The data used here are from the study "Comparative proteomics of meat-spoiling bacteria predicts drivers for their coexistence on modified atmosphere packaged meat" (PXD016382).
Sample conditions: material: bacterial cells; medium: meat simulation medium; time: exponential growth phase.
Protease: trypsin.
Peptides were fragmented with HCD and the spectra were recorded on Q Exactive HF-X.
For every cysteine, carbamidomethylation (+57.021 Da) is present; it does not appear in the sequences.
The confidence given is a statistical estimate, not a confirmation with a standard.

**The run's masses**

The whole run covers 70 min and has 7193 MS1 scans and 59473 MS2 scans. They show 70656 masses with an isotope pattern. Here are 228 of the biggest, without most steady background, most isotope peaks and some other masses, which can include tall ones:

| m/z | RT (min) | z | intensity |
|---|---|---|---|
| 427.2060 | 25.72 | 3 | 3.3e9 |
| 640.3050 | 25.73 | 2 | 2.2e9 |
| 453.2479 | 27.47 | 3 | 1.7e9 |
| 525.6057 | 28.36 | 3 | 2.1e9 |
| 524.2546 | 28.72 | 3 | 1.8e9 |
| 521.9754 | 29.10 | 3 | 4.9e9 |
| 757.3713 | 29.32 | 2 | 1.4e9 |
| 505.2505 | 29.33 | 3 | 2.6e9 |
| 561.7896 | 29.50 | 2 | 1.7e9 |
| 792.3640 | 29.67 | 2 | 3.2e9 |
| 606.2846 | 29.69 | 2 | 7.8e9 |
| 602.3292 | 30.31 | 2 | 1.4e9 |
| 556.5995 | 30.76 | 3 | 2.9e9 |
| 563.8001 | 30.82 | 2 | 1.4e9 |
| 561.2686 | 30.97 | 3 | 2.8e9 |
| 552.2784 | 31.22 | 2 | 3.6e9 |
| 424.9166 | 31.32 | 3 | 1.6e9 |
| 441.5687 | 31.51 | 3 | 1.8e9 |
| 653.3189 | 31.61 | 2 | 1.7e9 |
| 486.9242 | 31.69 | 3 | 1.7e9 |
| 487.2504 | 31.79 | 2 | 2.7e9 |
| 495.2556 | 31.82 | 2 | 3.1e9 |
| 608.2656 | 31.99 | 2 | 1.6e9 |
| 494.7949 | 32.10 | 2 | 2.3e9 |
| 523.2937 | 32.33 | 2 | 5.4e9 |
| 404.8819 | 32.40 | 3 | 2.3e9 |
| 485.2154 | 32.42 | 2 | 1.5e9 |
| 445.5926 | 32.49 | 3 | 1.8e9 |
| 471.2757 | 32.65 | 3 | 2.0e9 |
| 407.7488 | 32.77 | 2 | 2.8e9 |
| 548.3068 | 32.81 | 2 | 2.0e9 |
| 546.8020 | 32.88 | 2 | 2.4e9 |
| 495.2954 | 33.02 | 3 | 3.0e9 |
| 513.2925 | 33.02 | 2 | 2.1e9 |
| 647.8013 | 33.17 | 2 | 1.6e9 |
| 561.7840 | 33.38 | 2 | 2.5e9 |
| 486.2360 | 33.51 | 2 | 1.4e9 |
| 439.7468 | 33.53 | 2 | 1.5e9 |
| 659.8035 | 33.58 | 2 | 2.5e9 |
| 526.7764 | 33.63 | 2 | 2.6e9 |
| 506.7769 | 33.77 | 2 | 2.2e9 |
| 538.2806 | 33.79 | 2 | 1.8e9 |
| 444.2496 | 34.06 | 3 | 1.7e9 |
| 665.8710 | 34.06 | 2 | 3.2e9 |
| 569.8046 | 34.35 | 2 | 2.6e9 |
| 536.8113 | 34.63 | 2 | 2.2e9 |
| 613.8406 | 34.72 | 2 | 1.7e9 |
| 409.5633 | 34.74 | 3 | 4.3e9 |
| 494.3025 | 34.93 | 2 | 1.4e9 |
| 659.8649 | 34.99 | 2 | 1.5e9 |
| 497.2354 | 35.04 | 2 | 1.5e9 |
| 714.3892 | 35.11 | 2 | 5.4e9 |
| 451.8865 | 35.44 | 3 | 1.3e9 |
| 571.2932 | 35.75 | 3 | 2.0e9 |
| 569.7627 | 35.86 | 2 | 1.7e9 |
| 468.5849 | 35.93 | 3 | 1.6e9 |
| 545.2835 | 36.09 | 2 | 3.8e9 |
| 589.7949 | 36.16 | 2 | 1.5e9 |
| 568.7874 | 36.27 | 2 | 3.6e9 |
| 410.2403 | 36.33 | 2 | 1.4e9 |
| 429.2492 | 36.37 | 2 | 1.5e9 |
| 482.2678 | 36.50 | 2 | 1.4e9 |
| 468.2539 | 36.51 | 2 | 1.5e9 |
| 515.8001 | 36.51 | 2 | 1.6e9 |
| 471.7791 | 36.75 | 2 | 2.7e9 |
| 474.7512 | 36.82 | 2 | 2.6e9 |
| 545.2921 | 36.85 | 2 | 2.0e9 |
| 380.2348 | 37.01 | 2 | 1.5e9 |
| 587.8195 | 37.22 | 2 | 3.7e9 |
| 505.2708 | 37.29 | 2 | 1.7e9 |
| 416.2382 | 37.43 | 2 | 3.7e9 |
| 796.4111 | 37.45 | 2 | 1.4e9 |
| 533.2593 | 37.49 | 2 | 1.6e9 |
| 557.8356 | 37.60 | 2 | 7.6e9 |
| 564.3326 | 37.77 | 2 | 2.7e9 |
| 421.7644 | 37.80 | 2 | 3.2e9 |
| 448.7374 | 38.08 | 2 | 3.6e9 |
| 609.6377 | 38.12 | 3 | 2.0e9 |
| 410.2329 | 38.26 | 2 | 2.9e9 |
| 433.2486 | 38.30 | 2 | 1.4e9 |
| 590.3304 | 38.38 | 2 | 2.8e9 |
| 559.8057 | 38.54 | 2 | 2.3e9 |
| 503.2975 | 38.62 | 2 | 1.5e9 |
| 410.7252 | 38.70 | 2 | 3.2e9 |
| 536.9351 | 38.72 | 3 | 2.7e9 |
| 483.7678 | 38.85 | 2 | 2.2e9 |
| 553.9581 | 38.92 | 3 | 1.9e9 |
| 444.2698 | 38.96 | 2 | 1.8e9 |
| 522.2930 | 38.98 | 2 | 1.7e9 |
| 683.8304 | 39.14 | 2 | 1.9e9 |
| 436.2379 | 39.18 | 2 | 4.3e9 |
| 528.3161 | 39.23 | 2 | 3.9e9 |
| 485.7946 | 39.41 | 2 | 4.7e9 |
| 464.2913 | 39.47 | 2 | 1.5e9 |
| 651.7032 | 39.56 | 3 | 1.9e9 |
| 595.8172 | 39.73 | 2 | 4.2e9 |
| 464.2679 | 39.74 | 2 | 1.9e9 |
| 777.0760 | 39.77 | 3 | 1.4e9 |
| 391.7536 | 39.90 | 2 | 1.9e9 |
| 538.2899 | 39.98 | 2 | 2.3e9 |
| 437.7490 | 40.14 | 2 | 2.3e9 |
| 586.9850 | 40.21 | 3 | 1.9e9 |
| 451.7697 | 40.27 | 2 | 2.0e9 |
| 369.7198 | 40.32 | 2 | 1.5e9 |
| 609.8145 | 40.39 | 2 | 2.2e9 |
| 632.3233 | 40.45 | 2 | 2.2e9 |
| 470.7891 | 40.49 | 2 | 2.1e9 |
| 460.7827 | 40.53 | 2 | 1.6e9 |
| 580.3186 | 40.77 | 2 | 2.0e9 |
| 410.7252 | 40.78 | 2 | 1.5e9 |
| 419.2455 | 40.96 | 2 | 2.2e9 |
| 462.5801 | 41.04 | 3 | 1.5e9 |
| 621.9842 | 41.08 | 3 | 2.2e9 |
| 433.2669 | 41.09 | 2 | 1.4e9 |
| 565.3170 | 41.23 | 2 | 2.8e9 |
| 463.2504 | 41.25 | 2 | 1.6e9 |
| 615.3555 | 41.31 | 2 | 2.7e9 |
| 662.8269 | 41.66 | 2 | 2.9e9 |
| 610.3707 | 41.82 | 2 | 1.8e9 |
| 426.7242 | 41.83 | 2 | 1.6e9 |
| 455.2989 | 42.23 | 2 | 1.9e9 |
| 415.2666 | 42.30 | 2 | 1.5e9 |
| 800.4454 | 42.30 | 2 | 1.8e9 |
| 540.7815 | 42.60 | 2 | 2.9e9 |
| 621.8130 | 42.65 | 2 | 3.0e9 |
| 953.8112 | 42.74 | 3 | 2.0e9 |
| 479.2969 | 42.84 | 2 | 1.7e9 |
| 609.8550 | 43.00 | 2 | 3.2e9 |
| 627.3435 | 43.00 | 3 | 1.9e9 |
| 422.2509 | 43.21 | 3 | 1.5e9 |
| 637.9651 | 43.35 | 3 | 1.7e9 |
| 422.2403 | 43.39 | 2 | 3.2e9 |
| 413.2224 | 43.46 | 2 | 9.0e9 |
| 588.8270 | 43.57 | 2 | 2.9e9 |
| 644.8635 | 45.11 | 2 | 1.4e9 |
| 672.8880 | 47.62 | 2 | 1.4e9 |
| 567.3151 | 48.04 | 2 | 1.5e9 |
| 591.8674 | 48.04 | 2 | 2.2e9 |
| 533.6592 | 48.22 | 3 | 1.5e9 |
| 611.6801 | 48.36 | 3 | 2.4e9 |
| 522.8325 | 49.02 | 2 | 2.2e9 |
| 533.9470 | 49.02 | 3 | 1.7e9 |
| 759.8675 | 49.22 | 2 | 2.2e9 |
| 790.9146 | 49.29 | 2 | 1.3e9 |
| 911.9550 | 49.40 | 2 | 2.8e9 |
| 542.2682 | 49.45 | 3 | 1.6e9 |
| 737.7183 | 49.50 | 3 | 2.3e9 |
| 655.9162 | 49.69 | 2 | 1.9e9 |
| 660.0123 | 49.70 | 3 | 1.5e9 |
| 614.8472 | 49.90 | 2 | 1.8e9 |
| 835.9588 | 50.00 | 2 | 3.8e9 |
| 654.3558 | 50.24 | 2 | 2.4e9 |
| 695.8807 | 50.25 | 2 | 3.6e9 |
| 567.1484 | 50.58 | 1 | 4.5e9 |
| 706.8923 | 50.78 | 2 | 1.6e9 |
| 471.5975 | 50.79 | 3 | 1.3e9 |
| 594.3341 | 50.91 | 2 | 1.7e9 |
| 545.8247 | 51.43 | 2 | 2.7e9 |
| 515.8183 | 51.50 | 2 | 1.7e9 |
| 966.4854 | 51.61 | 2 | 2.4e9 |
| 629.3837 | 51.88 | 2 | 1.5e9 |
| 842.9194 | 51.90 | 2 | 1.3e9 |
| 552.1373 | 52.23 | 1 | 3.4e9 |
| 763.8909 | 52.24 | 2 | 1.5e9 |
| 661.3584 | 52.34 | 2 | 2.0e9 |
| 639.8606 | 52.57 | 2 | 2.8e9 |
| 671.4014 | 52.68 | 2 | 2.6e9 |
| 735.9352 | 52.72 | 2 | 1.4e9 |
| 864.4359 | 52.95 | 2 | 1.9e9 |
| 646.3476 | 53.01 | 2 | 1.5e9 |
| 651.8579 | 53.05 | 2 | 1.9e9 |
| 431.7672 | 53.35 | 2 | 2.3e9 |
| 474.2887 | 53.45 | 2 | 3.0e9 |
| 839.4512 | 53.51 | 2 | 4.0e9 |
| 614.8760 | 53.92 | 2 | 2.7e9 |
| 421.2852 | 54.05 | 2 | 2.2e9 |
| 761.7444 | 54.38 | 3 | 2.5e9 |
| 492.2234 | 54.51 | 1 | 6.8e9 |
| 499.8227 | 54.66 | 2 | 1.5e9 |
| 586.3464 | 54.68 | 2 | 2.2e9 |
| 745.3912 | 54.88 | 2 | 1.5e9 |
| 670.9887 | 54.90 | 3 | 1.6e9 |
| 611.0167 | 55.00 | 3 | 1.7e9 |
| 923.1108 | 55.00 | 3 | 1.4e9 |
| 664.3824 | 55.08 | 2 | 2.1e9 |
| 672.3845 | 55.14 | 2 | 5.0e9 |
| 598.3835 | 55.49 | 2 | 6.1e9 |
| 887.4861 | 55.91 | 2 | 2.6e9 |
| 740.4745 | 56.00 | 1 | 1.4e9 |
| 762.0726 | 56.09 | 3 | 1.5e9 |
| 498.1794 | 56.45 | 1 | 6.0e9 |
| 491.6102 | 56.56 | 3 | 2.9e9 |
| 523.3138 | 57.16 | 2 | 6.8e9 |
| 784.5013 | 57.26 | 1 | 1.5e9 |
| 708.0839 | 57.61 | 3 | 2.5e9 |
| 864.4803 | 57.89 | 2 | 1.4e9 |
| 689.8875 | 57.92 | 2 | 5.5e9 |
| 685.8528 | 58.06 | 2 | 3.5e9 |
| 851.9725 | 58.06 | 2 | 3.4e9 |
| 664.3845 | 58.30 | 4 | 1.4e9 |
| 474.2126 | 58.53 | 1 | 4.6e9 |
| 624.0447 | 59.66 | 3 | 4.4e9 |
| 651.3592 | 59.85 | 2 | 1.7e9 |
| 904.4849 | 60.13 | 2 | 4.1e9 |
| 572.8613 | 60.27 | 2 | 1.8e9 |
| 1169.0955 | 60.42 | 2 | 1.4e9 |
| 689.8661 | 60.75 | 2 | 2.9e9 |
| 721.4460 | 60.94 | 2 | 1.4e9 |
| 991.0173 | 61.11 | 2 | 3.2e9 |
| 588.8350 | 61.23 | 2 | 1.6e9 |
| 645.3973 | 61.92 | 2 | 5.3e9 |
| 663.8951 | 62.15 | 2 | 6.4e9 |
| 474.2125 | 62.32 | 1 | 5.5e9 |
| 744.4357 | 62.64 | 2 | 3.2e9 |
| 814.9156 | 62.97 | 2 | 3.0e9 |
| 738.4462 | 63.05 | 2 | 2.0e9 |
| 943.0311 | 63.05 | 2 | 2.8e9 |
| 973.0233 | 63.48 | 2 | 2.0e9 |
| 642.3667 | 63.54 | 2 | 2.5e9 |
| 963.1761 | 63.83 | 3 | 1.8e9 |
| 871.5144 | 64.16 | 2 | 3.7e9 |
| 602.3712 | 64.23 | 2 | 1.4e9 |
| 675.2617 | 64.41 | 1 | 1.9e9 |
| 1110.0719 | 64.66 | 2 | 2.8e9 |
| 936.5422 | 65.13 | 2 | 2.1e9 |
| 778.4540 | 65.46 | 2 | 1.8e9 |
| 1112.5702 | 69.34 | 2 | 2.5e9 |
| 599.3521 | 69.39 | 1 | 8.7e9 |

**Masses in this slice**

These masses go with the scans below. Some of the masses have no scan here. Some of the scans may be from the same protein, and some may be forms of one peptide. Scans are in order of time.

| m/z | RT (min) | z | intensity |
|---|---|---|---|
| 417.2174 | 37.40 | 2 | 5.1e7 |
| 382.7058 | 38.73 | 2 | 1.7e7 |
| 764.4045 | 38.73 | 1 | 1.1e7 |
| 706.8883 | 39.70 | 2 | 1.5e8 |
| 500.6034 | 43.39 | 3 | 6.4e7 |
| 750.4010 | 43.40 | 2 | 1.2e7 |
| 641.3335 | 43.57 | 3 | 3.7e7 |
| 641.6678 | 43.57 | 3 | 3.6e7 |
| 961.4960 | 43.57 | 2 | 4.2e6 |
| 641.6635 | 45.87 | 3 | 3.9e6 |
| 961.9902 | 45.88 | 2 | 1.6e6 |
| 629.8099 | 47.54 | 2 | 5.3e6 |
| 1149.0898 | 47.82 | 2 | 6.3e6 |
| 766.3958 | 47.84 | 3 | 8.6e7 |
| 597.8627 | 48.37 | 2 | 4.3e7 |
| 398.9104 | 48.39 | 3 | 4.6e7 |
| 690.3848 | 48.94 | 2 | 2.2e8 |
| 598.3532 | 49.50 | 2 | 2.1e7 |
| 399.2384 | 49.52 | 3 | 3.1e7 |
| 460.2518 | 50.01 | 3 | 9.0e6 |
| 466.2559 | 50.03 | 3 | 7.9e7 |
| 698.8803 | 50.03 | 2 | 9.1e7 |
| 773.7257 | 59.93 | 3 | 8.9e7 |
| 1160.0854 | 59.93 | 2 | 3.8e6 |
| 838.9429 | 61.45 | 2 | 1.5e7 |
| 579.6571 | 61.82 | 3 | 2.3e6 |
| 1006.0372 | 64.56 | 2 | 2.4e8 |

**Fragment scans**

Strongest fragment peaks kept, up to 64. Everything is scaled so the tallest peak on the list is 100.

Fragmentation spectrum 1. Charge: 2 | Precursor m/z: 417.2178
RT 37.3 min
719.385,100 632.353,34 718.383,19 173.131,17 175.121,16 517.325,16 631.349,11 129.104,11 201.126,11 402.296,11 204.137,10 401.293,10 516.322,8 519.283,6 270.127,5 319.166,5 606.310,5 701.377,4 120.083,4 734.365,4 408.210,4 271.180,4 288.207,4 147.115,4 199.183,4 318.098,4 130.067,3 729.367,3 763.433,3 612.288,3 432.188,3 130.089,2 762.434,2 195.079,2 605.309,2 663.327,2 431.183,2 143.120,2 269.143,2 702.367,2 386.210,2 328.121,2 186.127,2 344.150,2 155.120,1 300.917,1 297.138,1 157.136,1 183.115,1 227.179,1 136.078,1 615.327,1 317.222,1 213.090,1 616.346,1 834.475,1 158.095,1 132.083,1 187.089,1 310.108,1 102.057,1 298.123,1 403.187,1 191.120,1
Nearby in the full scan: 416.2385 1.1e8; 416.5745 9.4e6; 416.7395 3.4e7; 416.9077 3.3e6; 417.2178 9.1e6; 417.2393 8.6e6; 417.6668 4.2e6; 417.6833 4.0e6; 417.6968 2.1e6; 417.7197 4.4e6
Fragment assignments: 147.115 is y1 +K, 204.137 is y2 +G, 319.166 is y3 +D, 519.283 is y5 +SI, 130.089 is y1-NH3, 297.138 is b2-H2O, 298.123 is b2-NH3, 612.288 is b5-H2O, 408.210 is parent-H2O++
Top hit: QWSIDGK (0.90)
Protein: Mannose-6-phosphate isomerase (manA, A0A7Z8D3J7)

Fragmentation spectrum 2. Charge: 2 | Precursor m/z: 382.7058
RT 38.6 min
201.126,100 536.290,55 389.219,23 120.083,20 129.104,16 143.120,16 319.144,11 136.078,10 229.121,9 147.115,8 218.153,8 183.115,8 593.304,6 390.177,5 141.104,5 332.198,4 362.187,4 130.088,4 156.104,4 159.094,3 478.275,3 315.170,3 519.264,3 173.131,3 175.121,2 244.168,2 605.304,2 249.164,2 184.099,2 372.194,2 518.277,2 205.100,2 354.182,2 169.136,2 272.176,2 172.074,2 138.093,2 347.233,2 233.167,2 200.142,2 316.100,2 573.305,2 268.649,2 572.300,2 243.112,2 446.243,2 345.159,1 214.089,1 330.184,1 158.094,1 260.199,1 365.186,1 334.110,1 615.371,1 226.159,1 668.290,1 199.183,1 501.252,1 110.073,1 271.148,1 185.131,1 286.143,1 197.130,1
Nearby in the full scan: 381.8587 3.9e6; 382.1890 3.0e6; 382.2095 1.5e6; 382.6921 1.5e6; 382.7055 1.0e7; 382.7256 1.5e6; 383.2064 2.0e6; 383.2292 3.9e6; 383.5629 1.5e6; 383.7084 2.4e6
Fragment assignments: 147.115 is y1 +K, 218.153 is y2 +A, 332.198 is y3 +N, 389.219 is y4 +G, 536.290 is y5 +F, 268.649 is y5++, 229.121 is b2 +DL, 129.104 is y1-H2O, 130.088 is y1-NH3, 200.142 is y2-H2O, 315.170 is y3-NH3, 372.194 is y4-NH3, 519.264 is y5-NH3, 201.126 is a2, 172.074 is internal-GN, 205.100 is internal-FG, 243.112 is internal-GNA, 319.144 is internal-FGN, 120.083 is imm. F
Top hit: DLFGNAK (0.99)
Protein: Mannose-6-phosphate isomerase (manA, A0A7Z8D3J7)

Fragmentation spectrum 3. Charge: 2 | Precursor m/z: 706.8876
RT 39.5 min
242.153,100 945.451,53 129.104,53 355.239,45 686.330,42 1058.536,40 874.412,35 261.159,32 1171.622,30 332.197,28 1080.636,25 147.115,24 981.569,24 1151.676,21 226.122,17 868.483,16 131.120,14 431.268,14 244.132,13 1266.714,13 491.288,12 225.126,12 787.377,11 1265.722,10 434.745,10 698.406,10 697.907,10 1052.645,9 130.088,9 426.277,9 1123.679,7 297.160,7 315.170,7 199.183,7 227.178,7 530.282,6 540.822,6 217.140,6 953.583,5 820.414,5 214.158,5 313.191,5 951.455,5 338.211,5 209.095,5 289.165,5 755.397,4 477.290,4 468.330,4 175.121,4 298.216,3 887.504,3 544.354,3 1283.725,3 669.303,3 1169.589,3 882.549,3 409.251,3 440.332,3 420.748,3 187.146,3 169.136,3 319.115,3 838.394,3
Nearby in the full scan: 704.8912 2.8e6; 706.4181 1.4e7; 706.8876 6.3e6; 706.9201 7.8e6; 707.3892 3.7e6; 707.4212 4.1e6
Fragment assignments: 175.121 is y1 +R, 289.165 is y2 +N, 686.330 is y6, 787.377 is y7 +T, 874.412 is y8 +S, 945.451 is y9 +A, 1058.536 is y10 +I, 1171.622 is y11 +I, 242.153 is b2 +LQ, 355.239 is b3 +I, 669.303 is y6-NH3, 225.126 is b2-NH3, 338.211 is b3-NH3, 214.158 is a2, 199.183 is internal-II-CO, 227.178 is internal-II, 298.216 is internal-IIA, 426.277 is internal-QIIA
Top hit: LQIIASTPGNENR (0.99)
Protein: Mannose-6-phosphate isomerase (manA, A0A7Z8D3J7)

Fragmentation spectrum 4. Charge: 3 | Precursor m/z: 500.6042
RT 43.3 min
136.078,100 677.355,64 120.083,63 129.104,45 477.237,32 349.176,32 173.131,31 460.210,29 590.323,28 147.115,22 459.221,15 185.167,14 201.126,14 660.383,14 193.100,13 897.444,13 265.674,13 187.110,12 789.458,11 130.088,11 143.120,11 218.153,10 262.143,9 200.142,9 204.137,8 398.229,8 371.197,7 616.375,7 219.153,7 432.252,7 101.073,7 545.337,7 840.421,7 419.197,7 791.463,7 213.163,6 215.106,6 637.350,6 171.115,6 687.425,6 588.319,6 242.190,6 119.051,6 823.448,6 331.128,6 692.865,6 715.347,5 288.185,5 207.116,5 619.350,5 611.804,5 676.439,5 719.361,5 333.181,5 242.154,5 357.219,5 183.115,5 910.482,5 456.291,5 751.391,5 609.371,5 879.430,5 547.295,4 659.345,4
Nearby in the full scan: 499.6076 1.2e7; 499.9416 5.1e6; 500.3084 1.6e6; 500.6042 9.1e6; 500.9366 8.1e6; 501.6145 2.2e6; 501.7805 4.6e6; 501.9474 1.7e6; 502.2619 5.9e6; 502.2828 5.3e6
Fragment assignments: 147.115 is y1 +K, 262.143 is y2 +D, 349.176 is y3 +S, 477.237 is y4 +Q, 590.323 is y5 +L, 677.355 is y6 +S, 840.421 is y7 +Y, 897.444 is y8 +G, 242.190 is b2 +LK, 357.219 is b3 +D, 456.291 is b4 +V, 660.383 is b6 +FG, 823.448 is b7 +Y, 910.482 is b8 +S, 129.104 is y1-H2O, 130.088 is y1-NH3, 460.210 is y4-NH3, 659.345 is y6-H2O, 879.430 is y8-H2O, 173.131 is internal-SL-CO, 183.115 is internal-SL-H2O, 187.110 is internal-DV-CO, 201.126 is internal-SL, 215.106 is internal-DV, 242.154 is internal-LQ, 331.128 is internal-QSD, 419.197 is internal-DVFG, 101.073 is imm. Q, 120.083 is imm. F, 136.078 is imm. Y
Top hit: LKDVFGYSLQSDK (0.99)
Protein: Mannose-6-phosphate isomerase (manA, A0A7Z8D3J7)

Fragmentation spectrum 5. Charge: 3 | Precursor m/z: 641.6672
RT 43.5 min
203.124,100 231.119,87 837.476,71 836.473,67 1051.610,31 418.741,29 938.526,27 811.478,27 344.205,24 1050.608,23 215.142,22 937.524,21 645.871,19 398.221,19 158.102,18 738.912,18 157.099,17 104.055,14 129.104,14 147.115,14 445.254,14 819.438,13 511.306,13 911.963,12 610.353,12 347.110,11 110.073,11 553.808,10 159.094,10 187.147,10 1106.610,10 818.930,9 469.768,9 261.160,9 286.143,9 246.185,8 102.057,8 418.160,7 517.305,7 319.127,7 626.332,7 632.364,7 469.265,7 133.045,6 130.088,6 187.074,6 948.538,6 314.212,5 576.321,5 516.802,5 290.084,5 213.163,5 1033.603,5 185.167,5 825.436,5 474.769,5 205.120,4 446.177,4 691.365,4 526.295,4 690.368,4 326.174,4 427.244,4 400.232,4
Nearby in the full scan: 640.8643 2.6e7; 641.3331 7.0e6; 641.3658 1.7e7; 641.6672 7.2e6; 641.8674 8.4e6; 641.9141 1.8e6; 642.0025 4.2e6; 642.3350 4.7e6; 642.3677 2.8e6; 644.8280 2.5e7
Fragment assignments: 147.115 is y1 +K, 246.185 is y2 +V, 811.478 is y8, 948.538 is y9 +H, 474.769 is y9++, 1106.610 is y11 +SA, 553.808 is y11++, 610.353 is y12++ +I, 645.871 is y13++ +A, 738.912 is y14++ +W, 818.930 is y15++ +C, 911.963 is y17++ +GE, 157.099 is b2 +VG, 286.143 is b3 +E, 446.177 is b4 +C, 130.088 is y1-NH3, 215.142 is y4-NH3++, 129.104 is a2, 418.160 is internal-CWA, 102.057 is imm. E, 110.073 is imm. H, 133.045 is imm. C(cam), 159.094 is imm. W, 819.438 is y15++ isotope
Top hit: VGECWAISAHPNGPSIVK via the M+1 peak (0.99)
Protein: Mannose-6-phosphate isomerase (manA, A0A7Z8D3J7)

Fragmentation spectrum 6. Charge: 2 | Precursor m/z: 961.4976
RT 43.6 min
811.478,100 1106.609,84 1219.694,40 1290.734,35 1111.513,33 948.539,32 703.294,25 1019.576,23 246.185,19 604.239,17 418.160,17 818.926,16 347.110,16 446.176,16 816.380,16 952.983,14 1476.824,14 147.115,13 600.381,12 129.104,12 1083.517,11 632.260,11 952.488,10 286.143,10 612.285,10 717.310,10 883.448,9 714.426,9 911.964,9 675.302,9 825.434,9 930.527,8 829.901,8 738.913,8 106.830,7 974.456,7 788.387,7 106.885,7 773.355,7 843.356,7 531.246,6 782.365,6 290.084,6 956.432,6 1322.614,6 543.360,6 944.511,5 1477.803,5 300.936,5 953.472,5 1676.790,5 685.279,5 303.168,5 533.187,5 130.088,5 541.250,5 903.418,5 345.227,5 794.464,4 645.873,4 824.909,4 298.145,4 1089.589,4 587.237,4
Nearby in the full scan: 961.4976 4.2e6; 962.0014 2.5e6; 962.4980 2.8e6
Fragment assignments: 147.115 is y1 +K, 246.185 is y2 +V, 543.360 is y5 +PSI, 600.381 is y6 +G, 714.426 is y7 +N, 811.478 is y8 +P, 948.539 is y9 +H, 1019.576 is y10 +A, 1106.609 is y11 +S, 1219.694 is y12 +I, 1290.734 is y13 +A, 645.873 is y13++, 1476.824 is y14 +W, 738.913 is y14++, 818.926 is y15++ +C, 883.448 is y16++ +E, 911.964 is y17++ +G, 286.143 is b3 +VGE, 446.176 is b4 +C, 632.260 is b5 +W, 703.294 is b6 +A, 816.380 is b7 +I, 903.418 is b8 +S, 974.456 is b9 +A, 1111.513 is b10 +H, 1322.614 is b12 +PN, 782.365 is b15++ +GPS, 1676.790 is b16 +I, 130.088 is y1-NH3, 930.527 is y9-H2O, 1089.589 is y11-NH3, 685.279 is b6-H2O, 956.432 is b9-H2O, 773.355 is b15-H2O++, 829.901 is b16-H2O++, 129.104 is a2, 675.302 is a6, 788.387 is a7, 1083.517 is a10, 952.488 is parent-H2O++, 952.983 is parent-NH3++, 290.084 is internal-EC, 418.160 is internal-CWA, 531.246 is internal-CWAI, 533.187 is internal-GECW
Top hit: VGECWAISAHPNGPSIVK (0.99)
Protein: Mannose-6-phosphate isomerase (manA, A0A7Z8D3J7)

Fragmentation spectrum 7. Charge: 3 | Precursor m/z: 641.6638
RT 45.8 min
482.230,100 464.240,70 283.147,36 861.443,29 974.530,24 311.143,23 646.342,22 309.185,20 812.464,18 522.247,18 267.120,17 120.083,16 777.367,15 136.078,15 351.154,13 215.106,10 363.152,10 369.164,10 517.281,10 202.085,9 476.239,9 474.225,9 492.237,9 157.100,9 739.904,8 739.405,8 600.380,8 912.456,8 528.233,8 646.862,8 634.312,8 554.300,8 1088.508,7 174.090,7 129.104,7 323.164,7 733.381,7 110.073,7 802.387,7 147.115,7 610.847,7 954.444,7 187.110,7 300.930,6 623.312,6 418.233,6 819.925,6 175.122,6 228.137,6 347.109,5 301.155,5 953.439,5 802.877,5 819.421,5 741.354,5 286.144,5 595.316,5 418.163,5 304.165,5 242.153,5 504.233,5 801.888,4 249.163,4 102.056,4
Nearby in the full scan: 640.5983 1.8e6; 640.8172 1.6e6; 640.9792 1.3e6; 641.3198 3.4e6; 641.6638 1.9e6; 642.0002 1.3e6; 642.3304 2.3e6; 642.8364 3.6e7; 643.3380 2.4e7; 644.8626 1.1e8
Compared with scan 6, the neutral mass is about 0.99 Da heavier. Recurring here: that scan's b3, y1 and y6. Shifted by that mass, divided by the ion's charge: scan 6's y8 to 812.464, y14++ to 739.405, y15++ to 819.421, y17++ to 912.456.
Fragment assignments: 147.115 is y1 +K, 600.380 is y6, 812.464 is y8 +PN[+0.9840], 554.300 is y11++ +SAH, 610.847 is y12++ +I, 739.405 is y14++ +WA, 819.421 is y15++ +C, 912.456 is y17++ +GE, 157.100 is b2 +VG, 286.144 is b3 +E, 129.104 is a2, 102.056 is imm. E, 110.073 is imm. H, 739.904 is y14++ isotope, 819.925 is y15++ isotope
Top hit: VGECWAISAHPN[+0.9840]GPSIVK (0.95)
Protein: Mannose-6-phosphate isomerase (manA, A0A7Z8D3J7)

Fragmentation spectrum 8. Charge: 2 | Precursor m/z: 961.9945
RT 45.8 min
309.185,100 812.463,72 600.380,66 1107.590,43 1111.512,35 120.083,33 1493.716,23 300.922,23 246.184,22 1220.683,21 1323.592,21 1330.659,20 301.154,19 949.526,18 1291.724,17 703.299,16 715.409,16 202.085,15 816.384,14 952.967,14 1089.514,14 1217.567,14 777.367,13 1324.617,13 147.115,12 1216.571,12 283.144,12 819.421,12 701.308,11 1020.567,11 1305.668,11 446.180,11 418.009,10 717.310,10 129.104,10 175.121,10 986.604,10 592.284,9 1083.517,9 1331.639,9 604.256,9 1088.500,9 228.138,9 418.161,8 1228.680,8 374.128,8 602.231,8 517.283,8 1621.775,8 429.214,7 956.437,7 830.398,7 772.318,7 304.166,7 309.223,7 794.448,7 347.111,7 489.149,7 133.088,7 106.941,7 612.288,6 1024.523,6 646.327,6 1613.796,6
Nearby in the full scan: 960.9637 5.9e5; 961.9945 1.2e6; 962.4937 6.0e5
The same neutral mass as scan 7, at another charge and at about the same time. Shared peaks include scan 7's y1, y6, y8 and y15++.
Fragment assignments: 147.115 is y1 +K, 246.184 is y2 +V, 600.380 is y6, 715.409 is y7 +N[+0.9840], 812.463 is y8 +P, 949.526 is y9 +H, 1020.567 is y10 +A, 1107.590 is y11 +S, 1220.683 is y12 +I, 1291.724 is y13 +A, 819.421 is y15++ +CW, 446.180 is b4, 703.299 is b6 +WA, 816.384 is b7 +I, 1111.512 is b10 +SAH, 1323.592 is b12 +PN[+0.9840], 794.448 is y8-H2O, 956.437 is b9-H2O, 830.398 is b16-H2O++, 129.104 is a2, 1083.517 is a10, 418.161 is internal-CWA
Top hit: VGECWAISAHPN[+0.9840]GPSIVK (0.99)
Protein: Mannose-6-phosphate isomerase (manA, A0A7Z8D3J7)

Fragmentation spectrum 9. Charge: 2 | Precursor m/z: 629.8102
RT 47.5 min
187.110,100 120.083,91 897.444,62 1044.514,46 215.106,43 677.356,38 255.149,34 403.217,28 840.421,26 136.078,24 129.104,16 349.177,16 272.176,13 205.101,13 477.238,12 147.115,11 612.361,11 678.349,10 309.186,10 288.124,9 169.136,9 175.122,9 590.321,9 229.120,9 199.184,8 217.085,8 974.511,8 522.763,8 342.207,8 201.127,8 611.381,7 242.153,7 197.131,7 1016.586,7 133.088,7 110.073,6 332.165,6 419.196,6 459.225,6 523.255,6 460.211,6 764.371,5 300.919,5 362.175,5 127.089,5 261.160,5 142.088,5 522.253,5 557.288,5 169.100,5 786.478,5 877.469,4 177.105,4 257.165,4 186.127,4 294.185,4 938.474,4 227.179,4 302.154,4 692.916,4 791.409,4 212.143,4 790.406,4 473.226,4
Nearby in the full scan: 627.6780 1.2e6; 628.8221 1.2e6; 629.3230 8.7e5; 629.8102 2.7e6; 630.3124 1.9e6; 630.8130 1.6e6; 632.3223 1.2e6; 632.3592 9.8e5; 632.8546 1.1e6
Compared with scan 4, the neutral mass is about 241.18 Da lighter. The peaks in common include that scan's y1, y3, y4, y5, y6, y7 and y8. Shifted by that mass: scan 4's b4 to 215.106 (b2 here), b6 to 419.196 (b4 here).
Fragment assignments: 147.115 is y1 +K, 349.177 is y3 +SD, 477.238 is y4 +Q, 590.321 is y5 +L, 677.356 is y6 +S, 840.421 is y7 +Y, 897.444 is y8 +G, 1044.514 is y9 +F, 522.763 is y9++, 215.106 is b2 +DV, 362.175 is b3 +F, 419.196 is b4 +G, 129.104 is y1-H2O, 459.225 is y4-H2O, 460.211 is y4-NH3, 764.371 is b7-H2O, 187.110 is a2, 177.105 is internal-FG-CO, 201.127 is internal-SL, 205.101 is internal-FG, 242.153 is internal-LQ, 120.083 is imm. F, 136.078 is imm. Y
Top hit: DVFGYSLQSDK (0.99)
Protein: Mannose-6-phosphate isomerase (manA, A0A7Z8D3J7)

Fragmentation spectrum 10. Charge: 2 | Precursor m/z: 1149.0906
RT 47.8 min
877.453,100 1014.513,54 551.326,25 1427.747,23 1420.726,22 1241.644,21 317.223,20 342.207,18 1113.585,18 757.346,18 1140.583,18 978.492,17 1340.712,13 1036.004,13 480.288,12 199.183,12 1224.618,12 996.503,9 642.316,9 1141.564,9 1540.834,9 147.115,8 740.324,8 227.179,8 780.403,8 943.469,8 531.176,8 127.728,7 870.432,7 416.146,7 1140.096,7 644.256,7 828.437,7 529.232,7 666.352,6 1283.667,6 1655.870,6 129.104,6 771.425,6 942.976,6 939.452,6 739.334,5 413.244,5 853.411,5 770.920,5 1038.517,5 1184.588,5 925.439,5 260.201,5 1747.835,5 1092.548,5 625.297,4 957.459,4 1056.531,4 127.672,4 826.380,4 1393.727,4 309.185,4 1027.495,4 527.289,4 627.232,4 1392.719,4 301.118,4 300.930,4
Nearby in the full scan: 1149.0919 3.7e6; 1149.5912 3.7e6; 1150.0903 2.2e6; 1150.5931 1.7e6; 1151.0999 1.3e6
Fragment assignments: 147.115 is y1 +K, 260.201 is y2 +L, 317.223 is y3 +G, 480.288 is y4 +Y, 551.326 is y5 +A, 666.352 is y6 +D, 780.403 is y7 +N, 877.453 is y8 +P, 1014.513 is y9 +H, 1113.585 is y10 +V, 1241.644 is y11 +Q, 1340.712 is y12 +V, 1427.747 is y13 +S, 1540.834 is y14 +L, 770.920 is y14++, 1655.870 is y15 +D, 828.437 is y15++, 942.976 is y17++ +ND, 978.492 is y18++ +A, 1036.004 is y19++ +D, 1092.548 is y20++ +L, 227.179 is b2 +IL, 342.207 is b3 +D, 413.244 is b4 +A, 527.289 is b5 +N, 642.316 is b6 +D, 757.346 is b7 +D, 870.432 is b8 +L, 957.459 is b9 +S, 1056.531 is b10 +V, 1184.588 is b11 +Q, 1283.667 is b12 +V, 1420.726 is b13 +H, 129.104 is y1-H2O, 996.503 is y9-H2O, 1224.618 is y11-NH3, 1027.495 is y19-NH3++, 625.297 is b6-NH3, 739.334 is b7-H2O, 740.324 is b7-NH3, 853.411 is b8-NH3, 939.452 is b9-H2O, 1038.517 is b10-H2O, 199.183 is a2, 1140.583 is parent-NH3++, 301.118 is internal-DAN, 416.146 is internal-DAND, 771.425 is y14++ isotope, 943.469 is y17++ isotope
Top hit: ILDANDDLSVQVHPNDAYGLK (0.99)
Protein: Mannose-6-phosphate isomerase (manA, A0A7Z8D3J7)

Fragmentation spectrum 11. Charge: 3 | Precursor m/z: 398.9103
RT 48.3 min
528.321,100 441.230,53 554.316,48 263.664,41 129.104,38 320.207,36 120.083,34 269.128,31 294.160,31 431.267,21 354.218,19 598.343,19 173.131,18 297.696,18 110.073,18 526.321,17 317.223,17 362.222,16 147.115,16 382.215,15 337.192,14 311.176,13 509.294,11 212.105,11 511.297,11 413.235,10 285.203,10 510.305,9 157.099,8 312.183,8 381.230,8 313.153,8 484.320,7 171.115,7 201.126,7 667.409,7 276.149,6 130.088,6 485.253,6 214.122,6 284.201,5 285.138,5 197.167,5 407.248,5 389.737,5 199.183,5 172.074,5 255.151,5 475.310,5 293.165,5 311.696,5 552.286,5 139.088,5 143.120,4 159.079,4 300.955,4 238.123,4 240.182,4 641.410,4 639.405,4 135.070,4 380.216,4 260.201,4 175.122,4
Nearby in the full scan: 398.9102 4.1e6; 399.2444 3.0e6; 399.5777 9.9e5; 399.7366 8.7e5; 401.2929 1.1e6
Fragment assignments: 147.115 is y1 +K, 260.201 is y2 +I, 317.223 is y3 +G, 431.267 is y4 +N, 528.321 is y5 +P, 641.410 is y6 +L, 157.099 is b2 +GV, 294.160 is b3 +H, 441.230 is b4 +F, 554.316 is b5 +I, 667.409 is b6 +L, 130.088 is y1-NH3, 511.297 is y5-NH3, 139.088 is b2-H2O, 276.149 is b3-H2O, 129.104 is a2, 413.235 is a4, 526.321 is a5, 639.405 is a6, 143.120 is internal-GI-CO, 171.115 is internal-GI, 172.074 is internal-NG, 212.105 is internal-PN, 269.128 is internal-PNG, 285.138 is internal-HF, 382.215 is internal-LPNG, 110.073 is imm. H, 120.083 is imm. F
Top hit: GVHFILPNGIK (0.99)
Protein: Mannose-6-phosphate isomerase (manA, A0A7Z8D3J7)

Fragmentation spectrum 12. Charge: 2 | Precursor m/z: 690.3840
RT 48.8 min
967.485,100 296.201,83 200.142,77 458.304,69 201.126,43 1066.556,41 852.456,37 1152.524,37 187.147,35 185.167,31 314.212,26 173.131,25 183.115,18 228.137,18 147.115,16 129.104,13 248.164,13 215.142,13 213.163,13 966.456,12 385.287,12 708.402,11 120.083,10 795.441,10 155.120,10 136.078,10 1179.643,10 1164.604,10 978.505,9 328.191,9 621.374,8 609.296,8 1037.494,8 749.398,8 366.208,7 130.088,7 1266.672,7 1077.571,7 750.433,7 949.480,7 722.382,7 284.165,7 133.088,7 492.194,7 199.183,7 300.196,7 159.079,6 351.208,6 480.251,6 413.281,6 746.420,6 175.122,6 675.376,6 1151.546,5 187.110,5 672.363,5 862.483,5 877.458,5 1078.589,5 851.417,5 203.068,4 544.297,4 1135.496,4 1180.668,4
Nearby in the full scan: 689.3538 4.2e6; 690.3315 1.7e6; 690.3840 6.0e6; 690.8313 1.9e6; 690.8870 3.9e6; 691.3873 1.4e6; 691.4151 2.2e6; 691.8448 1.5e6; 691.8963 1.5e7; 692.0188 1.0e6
Fragment assignments: 147.115 is y1 +K, 248.164 is y2 +T, 458.304 is y4 +PL, 621.374 is y5 +Y, 708.402 is y6 +S, 795.441 is y7 +S, 852.456 is y8 +G, 967.485 is y9 +D, 1066.556 is y10 +V, 1179.643 is y11 +L, 1266.672 is y12 +S, 201.126 is b2 +LS, 314.212 is b3 +L, 413.281 is b4 +V, 672.363 is b7 +DGS, 129.104 is y1-H2O, 130.088 is y1-NH3, 949.480 is y9-H2O, 183.115 is b2-H2O, 296.201 is b3-H2O, 173.131 is a2, 385.287 is a4, 185.167 is internal-LV-CO, 187.147 is internal-LT-CO, 213.163 is internal-LV, 215.142 is internal-LT, 300.196 is internal-SLV, 328.191 is internal-LVD, 136.078 is imm. Y
Top hit: LSLVDGSSYPLTK (0.99)
Protein: Mannose-6-phosphate isomerase (manA, A0A7Z8D3J7)

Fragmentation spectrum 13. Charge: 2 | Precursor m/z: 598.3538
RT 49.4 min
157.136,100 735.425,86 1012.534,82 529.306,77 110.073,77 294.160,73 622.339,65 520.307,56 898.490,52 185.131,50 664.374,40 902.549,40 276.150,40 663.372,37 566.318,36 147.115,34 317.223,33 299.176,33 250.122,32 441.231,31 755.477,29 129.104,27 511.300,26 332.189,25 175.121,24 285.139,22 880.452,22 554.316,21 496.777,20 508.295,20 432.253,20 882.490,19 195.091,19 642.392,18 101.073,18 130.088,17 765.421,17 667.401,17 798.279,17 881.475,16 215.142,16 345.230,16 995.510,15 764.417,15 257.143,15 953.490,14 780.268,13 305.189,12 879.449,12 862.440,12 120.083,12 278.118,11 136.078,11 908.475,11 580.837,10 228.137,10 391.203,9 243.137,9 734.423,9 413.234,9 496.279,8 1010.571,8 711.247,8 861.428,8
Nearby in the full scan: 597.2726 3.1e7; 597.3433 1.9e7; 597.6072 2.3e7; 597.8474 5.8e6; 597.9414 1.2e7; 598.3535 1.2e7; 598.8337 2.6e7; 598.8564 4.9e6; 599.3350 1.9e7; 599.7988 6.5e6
Relative to scan 11, this peptide measures about 0.98 Da heavier. The peaks in common include scan 11's b3, b4, b5, b6, y1 and y3. Moved by the same mass: scan 11's y4 to 432.253, y5 to 529.306, y6 to 642.392.
Fragment assignments: 147.115 is y1 +K, 317.223 is y3 +GI, 432.253 is y4 +N[+0.9840], 529.306 is y5 +P, 642.392 is y6 +L, 755.477 is y7 +I, 902.549 is y8 +F, 520.307 is y9++ +H, 294.160 is b3 +GVH, 441.231 is b4 +F, 554.316 is b5 +I, 667.401 is b6 +L, 130.088 is y1-NH3, 276.150 is b3-H2O, 129.104 is a2, 413.234 is a4, 110.073 is imm. H, 120.083 is imm. F
Top hit: GVHFILPN[+0.9840]GIK (0.98)
Protein: Mannose-6-phosphate isomerase (manA, A0A7Z8D3J7)

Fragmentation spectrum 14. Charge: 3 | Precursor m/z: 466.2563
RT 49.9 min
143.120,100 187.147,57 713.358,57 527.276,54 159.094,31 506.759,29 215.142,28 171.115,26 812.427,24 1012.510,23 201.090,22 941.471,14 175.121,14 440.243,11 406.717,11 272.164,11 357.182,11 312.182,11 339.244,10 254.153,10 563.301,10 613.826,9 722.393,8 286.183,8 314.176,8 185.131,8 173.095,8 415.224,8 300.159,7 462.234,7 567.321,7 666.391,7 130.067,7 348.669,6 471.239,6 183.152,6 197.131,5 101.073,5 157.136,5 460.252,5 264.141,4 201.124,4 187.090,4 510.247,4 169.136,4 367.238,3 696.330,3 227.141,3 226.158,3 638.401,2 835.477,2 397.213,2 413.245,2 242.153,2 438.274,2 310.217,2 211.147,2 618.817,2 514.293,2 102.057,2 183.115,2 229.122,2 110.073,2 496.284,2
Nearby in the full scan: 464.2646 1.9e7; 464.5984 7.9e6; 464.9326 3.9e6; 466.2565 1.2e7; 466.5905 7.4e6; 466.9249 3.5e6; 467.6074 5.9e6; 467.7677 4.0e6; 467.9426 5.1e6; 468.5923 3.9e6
Fragment assignments: 175.121 is y1 +R, 312.182 is y2 +H, 440.243 is y3 +Q, 527.276 is y4 +S, 264.141 is y4++, 713.358 is y5 +W, 357.182 is y5++, 812.427 is y6 +V, 406.717 is y6++, 941.471 is y7 +E, 471.239 is y7++, 1012.510 is y8 +A, 506.759 is y8++, 563.301 is y9++ +L, 613.826 is y10++ +T, 171.115 is b2 +GL, 272.164 is b3 +T, 510.247 is y4-NH3, 696.330 is y5-NH3, 348.669 is y5-NH3++, 462.234 is y7-H2O++, 254.153 is b3-H2O, 367.238 is b4-H2O, 438.274 is b5-H2O, 567.321 is b6-H2O, 666.391 is b7-H2O, 143.120 is a2, 460.252 is parent-H2O+++, 157.136 is internal-LA-CO, 173.095 is internal-AE-CO, 185.131 is internal-LA, 187.147 is internal-LT-CO, 197.131 is internal-LT-H2O, 201.090 is internal-AE, 215.142 is internal-LT, 229.122 is internal-EV, 300.159 is internal-AEV, 314.176 is internal-LAE, 413.245 is internal-LAEV, 415.224 is internal-TLAE, 101.073 is imm. Q, 102.057 is imm. E, 110.073 is imm. H, 159.094 is imm. W
Top hit: GLTLAEVWSQHR (0.99)
Protein: Mannose-6-phosphate isomerase (manA, A0A7Z8D3J7)

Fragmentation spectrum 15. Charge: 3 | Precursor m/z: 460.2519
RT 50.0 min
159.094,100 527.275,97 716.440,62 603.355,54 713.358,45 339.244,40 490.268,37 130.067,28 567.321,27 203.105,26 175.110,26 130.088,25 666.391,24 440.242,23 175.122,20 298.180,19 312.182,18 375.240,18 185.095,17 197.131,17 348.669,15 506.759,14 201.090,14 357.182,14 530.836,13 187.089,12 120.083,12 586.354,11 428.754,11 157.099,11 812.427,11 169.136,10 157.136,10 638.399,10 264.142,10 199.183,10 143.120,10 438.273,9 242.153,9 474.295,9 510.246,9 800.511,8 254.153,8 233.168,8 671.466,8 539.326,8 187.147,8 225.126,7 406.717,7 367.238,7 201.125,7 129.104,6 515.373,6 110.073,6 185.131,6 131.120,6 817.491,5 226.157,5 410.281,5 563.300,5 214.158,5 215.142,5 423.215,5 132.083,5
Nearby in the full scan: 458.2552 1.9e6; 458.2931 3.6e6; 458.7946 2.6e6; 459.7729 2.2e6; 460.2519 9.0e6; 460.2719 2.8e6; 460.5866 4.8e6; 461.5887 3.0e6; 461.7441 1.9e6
Against scan 14, the neutral mass is about 18.01 Da lighter. Shared peaks include that scan's y4, y4++, y5, y5++, y6, y6++, y8++ and y9++. Shifted by that mass: scan 14's b3 to 254.153.
Fragment assignments: 175.122 is y1 +R, 312.182 is y2 +H, 440.242 is y3 +Q, 527.275 is y4 +S, 264.142 is y4++, 713.358 is y5 +W, 357.182 is y5++, 812.427 is y6 +V, 406.717 is y6++, 506.759 is y8++ +AE, 563.300 is y9++ +L, 254.153 is b3 +GLT[-18.0106], 367.238 is b4 +L, 438.273 is b5 +A, 567.321 is b6 +E, 666.391 is b7 +V, 423.215 is y3-NH3, 510.246 is y4-NH3, 348.669 is y5-NH3++, 143.120 is a2, 226.157 is a3, 339.244 is a4, 410.281 is a5, 539.326 is a6, 638.399 is a7, 157.136 is internal-LA-CO, 169.136 is internal-LT[-18.0106]-CO, 185.131 is internal-LA, 197.131 is internal-LT[-18.0106], 201.090 is internal-AE, 110.073 is imm. H, 159.094 is imm. W
Top hit: GLT[-18.0106]LAEVWSQHR (0.85); else none of these (0.15)
Protein: Mannose-6-phosphate isomerase (manA, A0A7Z8D3J7)

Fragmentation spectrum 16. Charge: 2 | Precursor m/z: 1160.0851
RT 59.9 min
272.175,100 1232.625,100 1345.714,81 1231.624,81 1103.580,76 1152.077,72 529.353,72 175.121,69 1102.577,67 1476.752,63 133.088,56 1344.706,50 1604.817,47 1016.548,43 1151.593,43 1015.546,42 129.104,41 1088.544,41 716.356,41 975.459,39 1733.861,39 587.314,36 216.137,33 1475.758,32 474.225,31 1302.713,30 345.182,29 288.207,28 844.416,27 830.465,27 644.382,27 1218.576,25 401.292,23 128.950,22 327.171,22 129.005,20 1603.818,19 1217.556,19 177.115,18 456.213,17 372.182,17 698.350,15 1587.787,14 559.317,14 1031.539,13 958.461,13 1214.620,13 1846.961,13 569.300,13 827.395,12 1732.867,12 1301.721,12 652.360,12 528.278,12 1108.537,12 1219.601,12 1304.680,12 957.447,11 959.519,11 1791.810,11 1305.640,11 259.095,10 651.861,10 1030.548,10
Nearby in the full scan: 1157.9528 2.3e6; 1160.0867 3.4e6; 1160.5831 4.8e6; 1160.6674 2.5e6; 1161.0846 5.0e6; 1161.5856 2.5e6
Fragment assignments: 175.121 is y1 +R, 288.207 is y2 +L, 401.292 is y3 +L, 529.353 is y4 +Q, 644.382 is y5 +D, 830.465 is y6 +W, 1015.546 is y8 +GQ, 1102.577 is y9 +S, 1231.624 is y10 +E, 1344.706 is y11 +I, 1475.758 is y12 +M, 1603.818 is y13 +Q, 1732.867 is y14 +E, 216.137 is b2 +SK, 345.182 is b3 +E, 474.225 is b4 +E, 587.314 is b5 +L, 716.356 is b6 +E, 844.416 is b7 +Q, 975.459 is b8 +M, 1088.544 is b9 +I, 327.171 is b3-H2O, 456.213 is b4-H2O, 569.300 is b5-H2O, 698.350 is b6-H2O, 827.395 is b7-NH3, 957.447 is b8-H2O, 559.317 is a5, 259.095 is internal-EE, 372.182 is internal-EEL, 1016.548 is y8 isotope, 1103.580 is y9 isotope, 1232.625 is y10 isotope, 1345.714 is y11 isotope
Top hit: SKEELEQMIESGQWDQLLR (0.99)
Protein: Mannose-6-phosphate isomerase (manA, A0A7Z8D3J7)

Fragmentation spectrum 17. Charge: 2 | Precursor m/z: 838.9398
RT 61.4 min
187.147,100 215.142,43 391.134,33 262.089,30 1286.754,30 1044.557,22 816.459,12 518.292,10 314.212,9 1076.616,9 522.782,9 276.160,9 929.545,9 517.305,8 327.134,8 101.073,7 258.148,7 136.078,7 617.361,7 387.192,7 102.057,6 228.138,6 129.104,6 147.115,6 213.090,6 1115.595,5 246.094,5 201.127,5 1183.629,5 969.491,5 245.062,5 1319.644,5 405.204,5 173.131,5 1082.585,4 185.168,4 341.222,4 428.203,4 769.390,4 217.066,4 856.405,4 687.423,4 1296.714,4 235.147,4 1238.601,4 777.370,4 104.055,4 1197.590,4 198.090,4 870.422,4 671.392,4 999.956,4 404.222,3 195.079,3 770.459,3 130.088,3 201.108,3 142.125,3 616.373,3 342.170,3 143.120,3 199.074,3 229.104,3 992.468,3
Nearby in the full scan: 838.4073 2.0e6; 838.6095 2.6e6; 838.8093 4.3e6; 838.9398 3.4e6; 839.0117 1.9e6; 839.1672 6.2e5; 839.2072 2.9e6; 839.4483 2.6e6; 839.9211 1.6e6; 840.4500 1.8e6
Fragment assignments: 147.115 is y1 +K, 276.160 is y2 +E, 404.222 is y3 +Q, 517.305 is y4 +L, 616.373 is y5 +V, 816.459 is y7 +EA, 929.545 is y8 +L, 1076.616 is y9 +F, 1286.754 is y11 +PL, 262.089 is b2 +M[+15.9949]N, 391.134 is b3 +E, 129.104 is y1-H2O, 130.088 is y1-NH3, 258.148 is y2-H2O, 387.192 is y3-NH3, 198.090 is b2-CH4SO, 245.062 is b2-NH3, 327.134 is b3-CH4SO, 341.222 is internal-VLQ, 101.073 is imm. Q, 102.057 is imm. E, 104.055 is imm. M
Top hit: M[+15.9949]NEPLFLEAVLQEK (0.99)
Protein: Mannose-6-phosphate isomerase (manA, A0A7Z8D3J7)

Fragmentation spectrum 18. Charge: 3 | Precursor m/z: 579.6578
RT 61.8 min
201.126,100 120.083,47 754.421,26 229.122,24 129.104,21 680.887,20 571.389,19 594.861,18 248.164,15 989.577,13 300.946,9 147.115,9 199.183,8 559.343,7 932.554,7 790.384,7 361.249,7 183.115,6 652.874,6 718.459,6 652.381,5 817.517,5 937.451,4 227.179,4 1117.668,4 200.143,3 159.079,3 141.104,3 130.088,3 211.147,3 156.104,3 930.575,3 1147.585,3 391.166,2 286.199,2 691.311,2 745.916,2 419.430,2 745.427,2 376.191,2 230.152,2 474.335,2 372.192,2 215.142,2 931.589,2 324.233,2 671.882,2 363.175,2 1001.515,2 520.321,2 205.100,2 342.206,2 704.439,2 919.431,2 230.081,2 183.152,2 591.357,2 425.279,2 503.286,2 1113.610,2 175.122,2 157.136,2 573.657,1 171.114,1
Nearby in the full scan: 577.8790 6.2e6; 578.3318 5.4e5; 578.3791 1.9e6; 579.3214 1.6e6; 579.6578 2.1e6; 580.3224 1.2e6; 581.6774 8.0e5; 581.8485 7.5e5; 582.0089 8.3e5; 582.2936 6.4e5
Fragment assignments: 147.115 is y1 +K, 248.164 is y2 +T, 361.249 is y3 +L, 474.335 is y4 +L, 571.389 is y5 +P, 286.199 is y5++, 718.459 is y6 +F, 932.554 is y8 +DV, 989.577 is y9 +G, 1117.668 is y10 +K, 559.343 is y10++, 594.861 is y11++ +A, 652.381 is y12++ +N[+0.9840], 680.887 is y13++ +G, 754.421 is y14++ +F, 503.286 is y14+++, 229.122 is b2 +DL, 376.191 is b3 +F, 919.431 is b9, 129.104 is y1-H2O, 130.088 is y1-NH3, 230.152 is y2-H2O, 671.882 is y13-H2O++, 201.126 is a2, 183.152 is internal-PL-CO, 199.183 is internal-LL-CO, 200.143 is internal-AK, 205.100 is internal-FG, 211.147 is internal-PL, 215.142 is internal-LT, 227.179 is internal-LL, 324.233 is internal-PLL, 372.192 is internal-GN[+0.9840]AK, 391.166 is internal-FGN[+0.9840]A, 425.279 is internal-PLLT, 120.083 is imm. F
Top hit: DLFGN[+0.9840]AKGDVFPLLTK via the M+1 peak (0.90)
Protein: Mannose-6-phosphate isomerase (manA, A0A7Z8D3J7)

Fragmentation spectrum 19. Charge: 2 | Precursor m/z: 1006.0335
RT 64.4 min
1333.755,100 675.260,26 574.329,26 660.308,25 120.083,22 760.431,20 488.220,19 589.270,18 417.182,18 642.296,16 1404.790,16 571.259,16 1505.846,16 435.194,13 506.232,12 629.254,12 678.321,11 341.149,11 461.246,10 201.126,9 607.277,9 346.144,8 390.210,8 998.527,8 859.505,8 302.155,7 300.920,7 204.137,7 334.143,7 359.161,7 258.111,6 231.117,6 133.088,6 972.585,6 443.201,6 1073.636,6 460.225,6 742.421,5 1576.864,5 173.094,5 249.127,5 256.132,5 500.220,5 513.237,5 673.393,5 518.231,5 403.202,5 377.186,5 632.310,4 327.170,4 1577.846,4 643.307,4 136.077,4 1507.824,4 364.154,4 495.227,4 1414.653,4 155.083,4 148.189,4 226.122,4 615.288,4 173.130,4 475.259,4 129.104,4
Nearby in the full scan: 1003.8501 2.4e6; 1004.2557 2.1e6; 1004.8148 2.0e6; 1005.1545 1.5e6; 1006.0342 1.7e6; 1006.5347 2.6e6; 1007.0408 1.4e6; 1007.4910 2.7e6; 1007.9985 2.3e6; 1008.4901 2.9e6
Fragment assignments: 204.137 is y2 +GK, 390.210 is y4 +GE, 461.246 is y5 +A, 574.329 is y6 +L, 673.393 is y7 +V, 760.431 is y8 +S, 859.505 is y9 +V, 972.585 is y10 +L, 1073.636 is y11 +T, 1333.755 is y13 +PY, 1404.790 is y14 +A, 1505.846 is y15 +T, 1576.864 is y16 +A, 334.143 is b3 +ADF, 435.194 is b4 +T, 506.232 is b5 +A, 607.277 is b6 +T, 678.321 is b7 +A, 129.104 is y1-H2O, 742.421 is y8-H2O, 417.182 is b4-H2O, 488.220 is b5-H2O, 589.270 is b6-H2O, 660.308 is b7-H2O, 155.083 is internal-TA-H2O, 173.094 is internal-TA, 231.117 is internal-FT-H2O, 249.127 is internal-FT, 258.111 is internal-AGE, 346.144 is internal-DFT-H2O, 364.154 is internal-DFT, 475.259 is internal-PYTL, 120.083 is imm. F, 136.077 is imm. Y
Top hit: ADFTATAPYTLVSVLAGEGK (0.99)
Protein: Mannose-6-phosphate isomerase (manA, A0A7Z8D3J7)

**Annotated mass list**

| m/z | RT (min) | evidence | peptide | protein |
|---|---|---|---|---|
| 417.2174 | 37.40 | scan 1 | QWSIDGK | manA |
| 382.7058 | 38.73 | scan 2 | DLFGNAK | manA |
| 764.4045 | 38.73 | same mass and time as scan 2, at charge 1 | DLFGNAK | manA |
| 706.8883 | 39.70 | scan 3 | LQIIASTPGNENR | manA |
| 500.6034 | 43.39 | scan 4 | LKDVFGYSLQSDK | manA |
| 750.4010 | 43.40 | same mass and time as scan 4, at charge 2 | LKDVFGYSLQSDK | manA |
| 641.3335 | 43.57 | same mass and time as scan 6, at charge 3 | VGECWAISAHPNGPSIVK | manA |
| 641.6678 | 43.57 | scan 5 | VGECWAISAHPNGPSIVK via the M+1 peak | manA |
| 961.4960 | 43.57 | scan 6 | VGECWAISAHPNGPSIVK | manA |
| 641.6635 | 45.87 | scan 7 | VGECWAISAHPN[+0.9840]GPSIVK | manA |
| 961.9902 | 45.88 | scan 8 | VGECWAISAHPN[+0.9840]GPSIVK | manA |
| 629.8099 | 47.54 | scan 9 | DVFGYSLQSDK | manA |
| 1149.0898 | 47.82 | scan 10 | ILDANDDLSVQVHPNDAYGLK | manA |
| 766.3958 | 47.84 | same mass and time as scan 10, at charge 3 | ILDANDDLSVQVHPNDAYGLK | manA |
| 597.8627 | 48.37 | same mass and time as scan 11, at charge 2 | GVHFILPNGIK | manA |
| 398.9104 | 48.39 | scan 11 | GVHFILPNGIK | manA |
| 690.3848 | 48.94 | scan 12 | LSLVDGSSYPLTK | manA |
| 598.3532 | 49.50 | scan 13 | GVHFILPN[+0.9840]GIK | manA |
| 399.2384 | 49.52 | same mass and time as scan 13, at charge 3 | GVHFILPN[+0.9840]GIK | manA |
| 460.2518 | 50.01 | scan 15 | GLT[-18.0106]LAEVWSQHR | manA |
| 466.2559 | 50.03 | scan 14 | GLTLAEVWSQHR | manA |
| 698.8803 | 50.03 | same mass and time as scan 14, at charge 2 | GLTLAEVWSQHR | manA |
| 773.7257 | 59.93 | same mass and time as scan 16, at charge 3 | SKEELEQMIESGQWDQLLR | manA |
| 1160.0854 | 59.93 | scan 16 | SKEELEQMIESGQWDQLLR | manA |
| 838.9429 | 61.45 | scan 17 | M[+15.9949]NEPLFLEAVLQEK | manA |
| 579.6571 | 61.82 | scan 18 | DLFGN[+0.9840]AKGDVFPLLTK via the M+1 peak | manA |
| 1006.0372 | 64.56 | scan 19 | ADFTATAPYTLVSVLAGEGK | manA |

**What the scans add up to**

- Scans 1, 2, 3, 4, 5, 6, 7, 8, 9, 10, 11, 12, 13, 14, 15, 16, 17, 18 and 19: 14 peptides of Mannose-6-phosphate isomerase (manA, A0A7Z8D3J7). These scans cover residues 1-14, 21-51, 57-105, 135-153 and 257-320 of its 320 residues.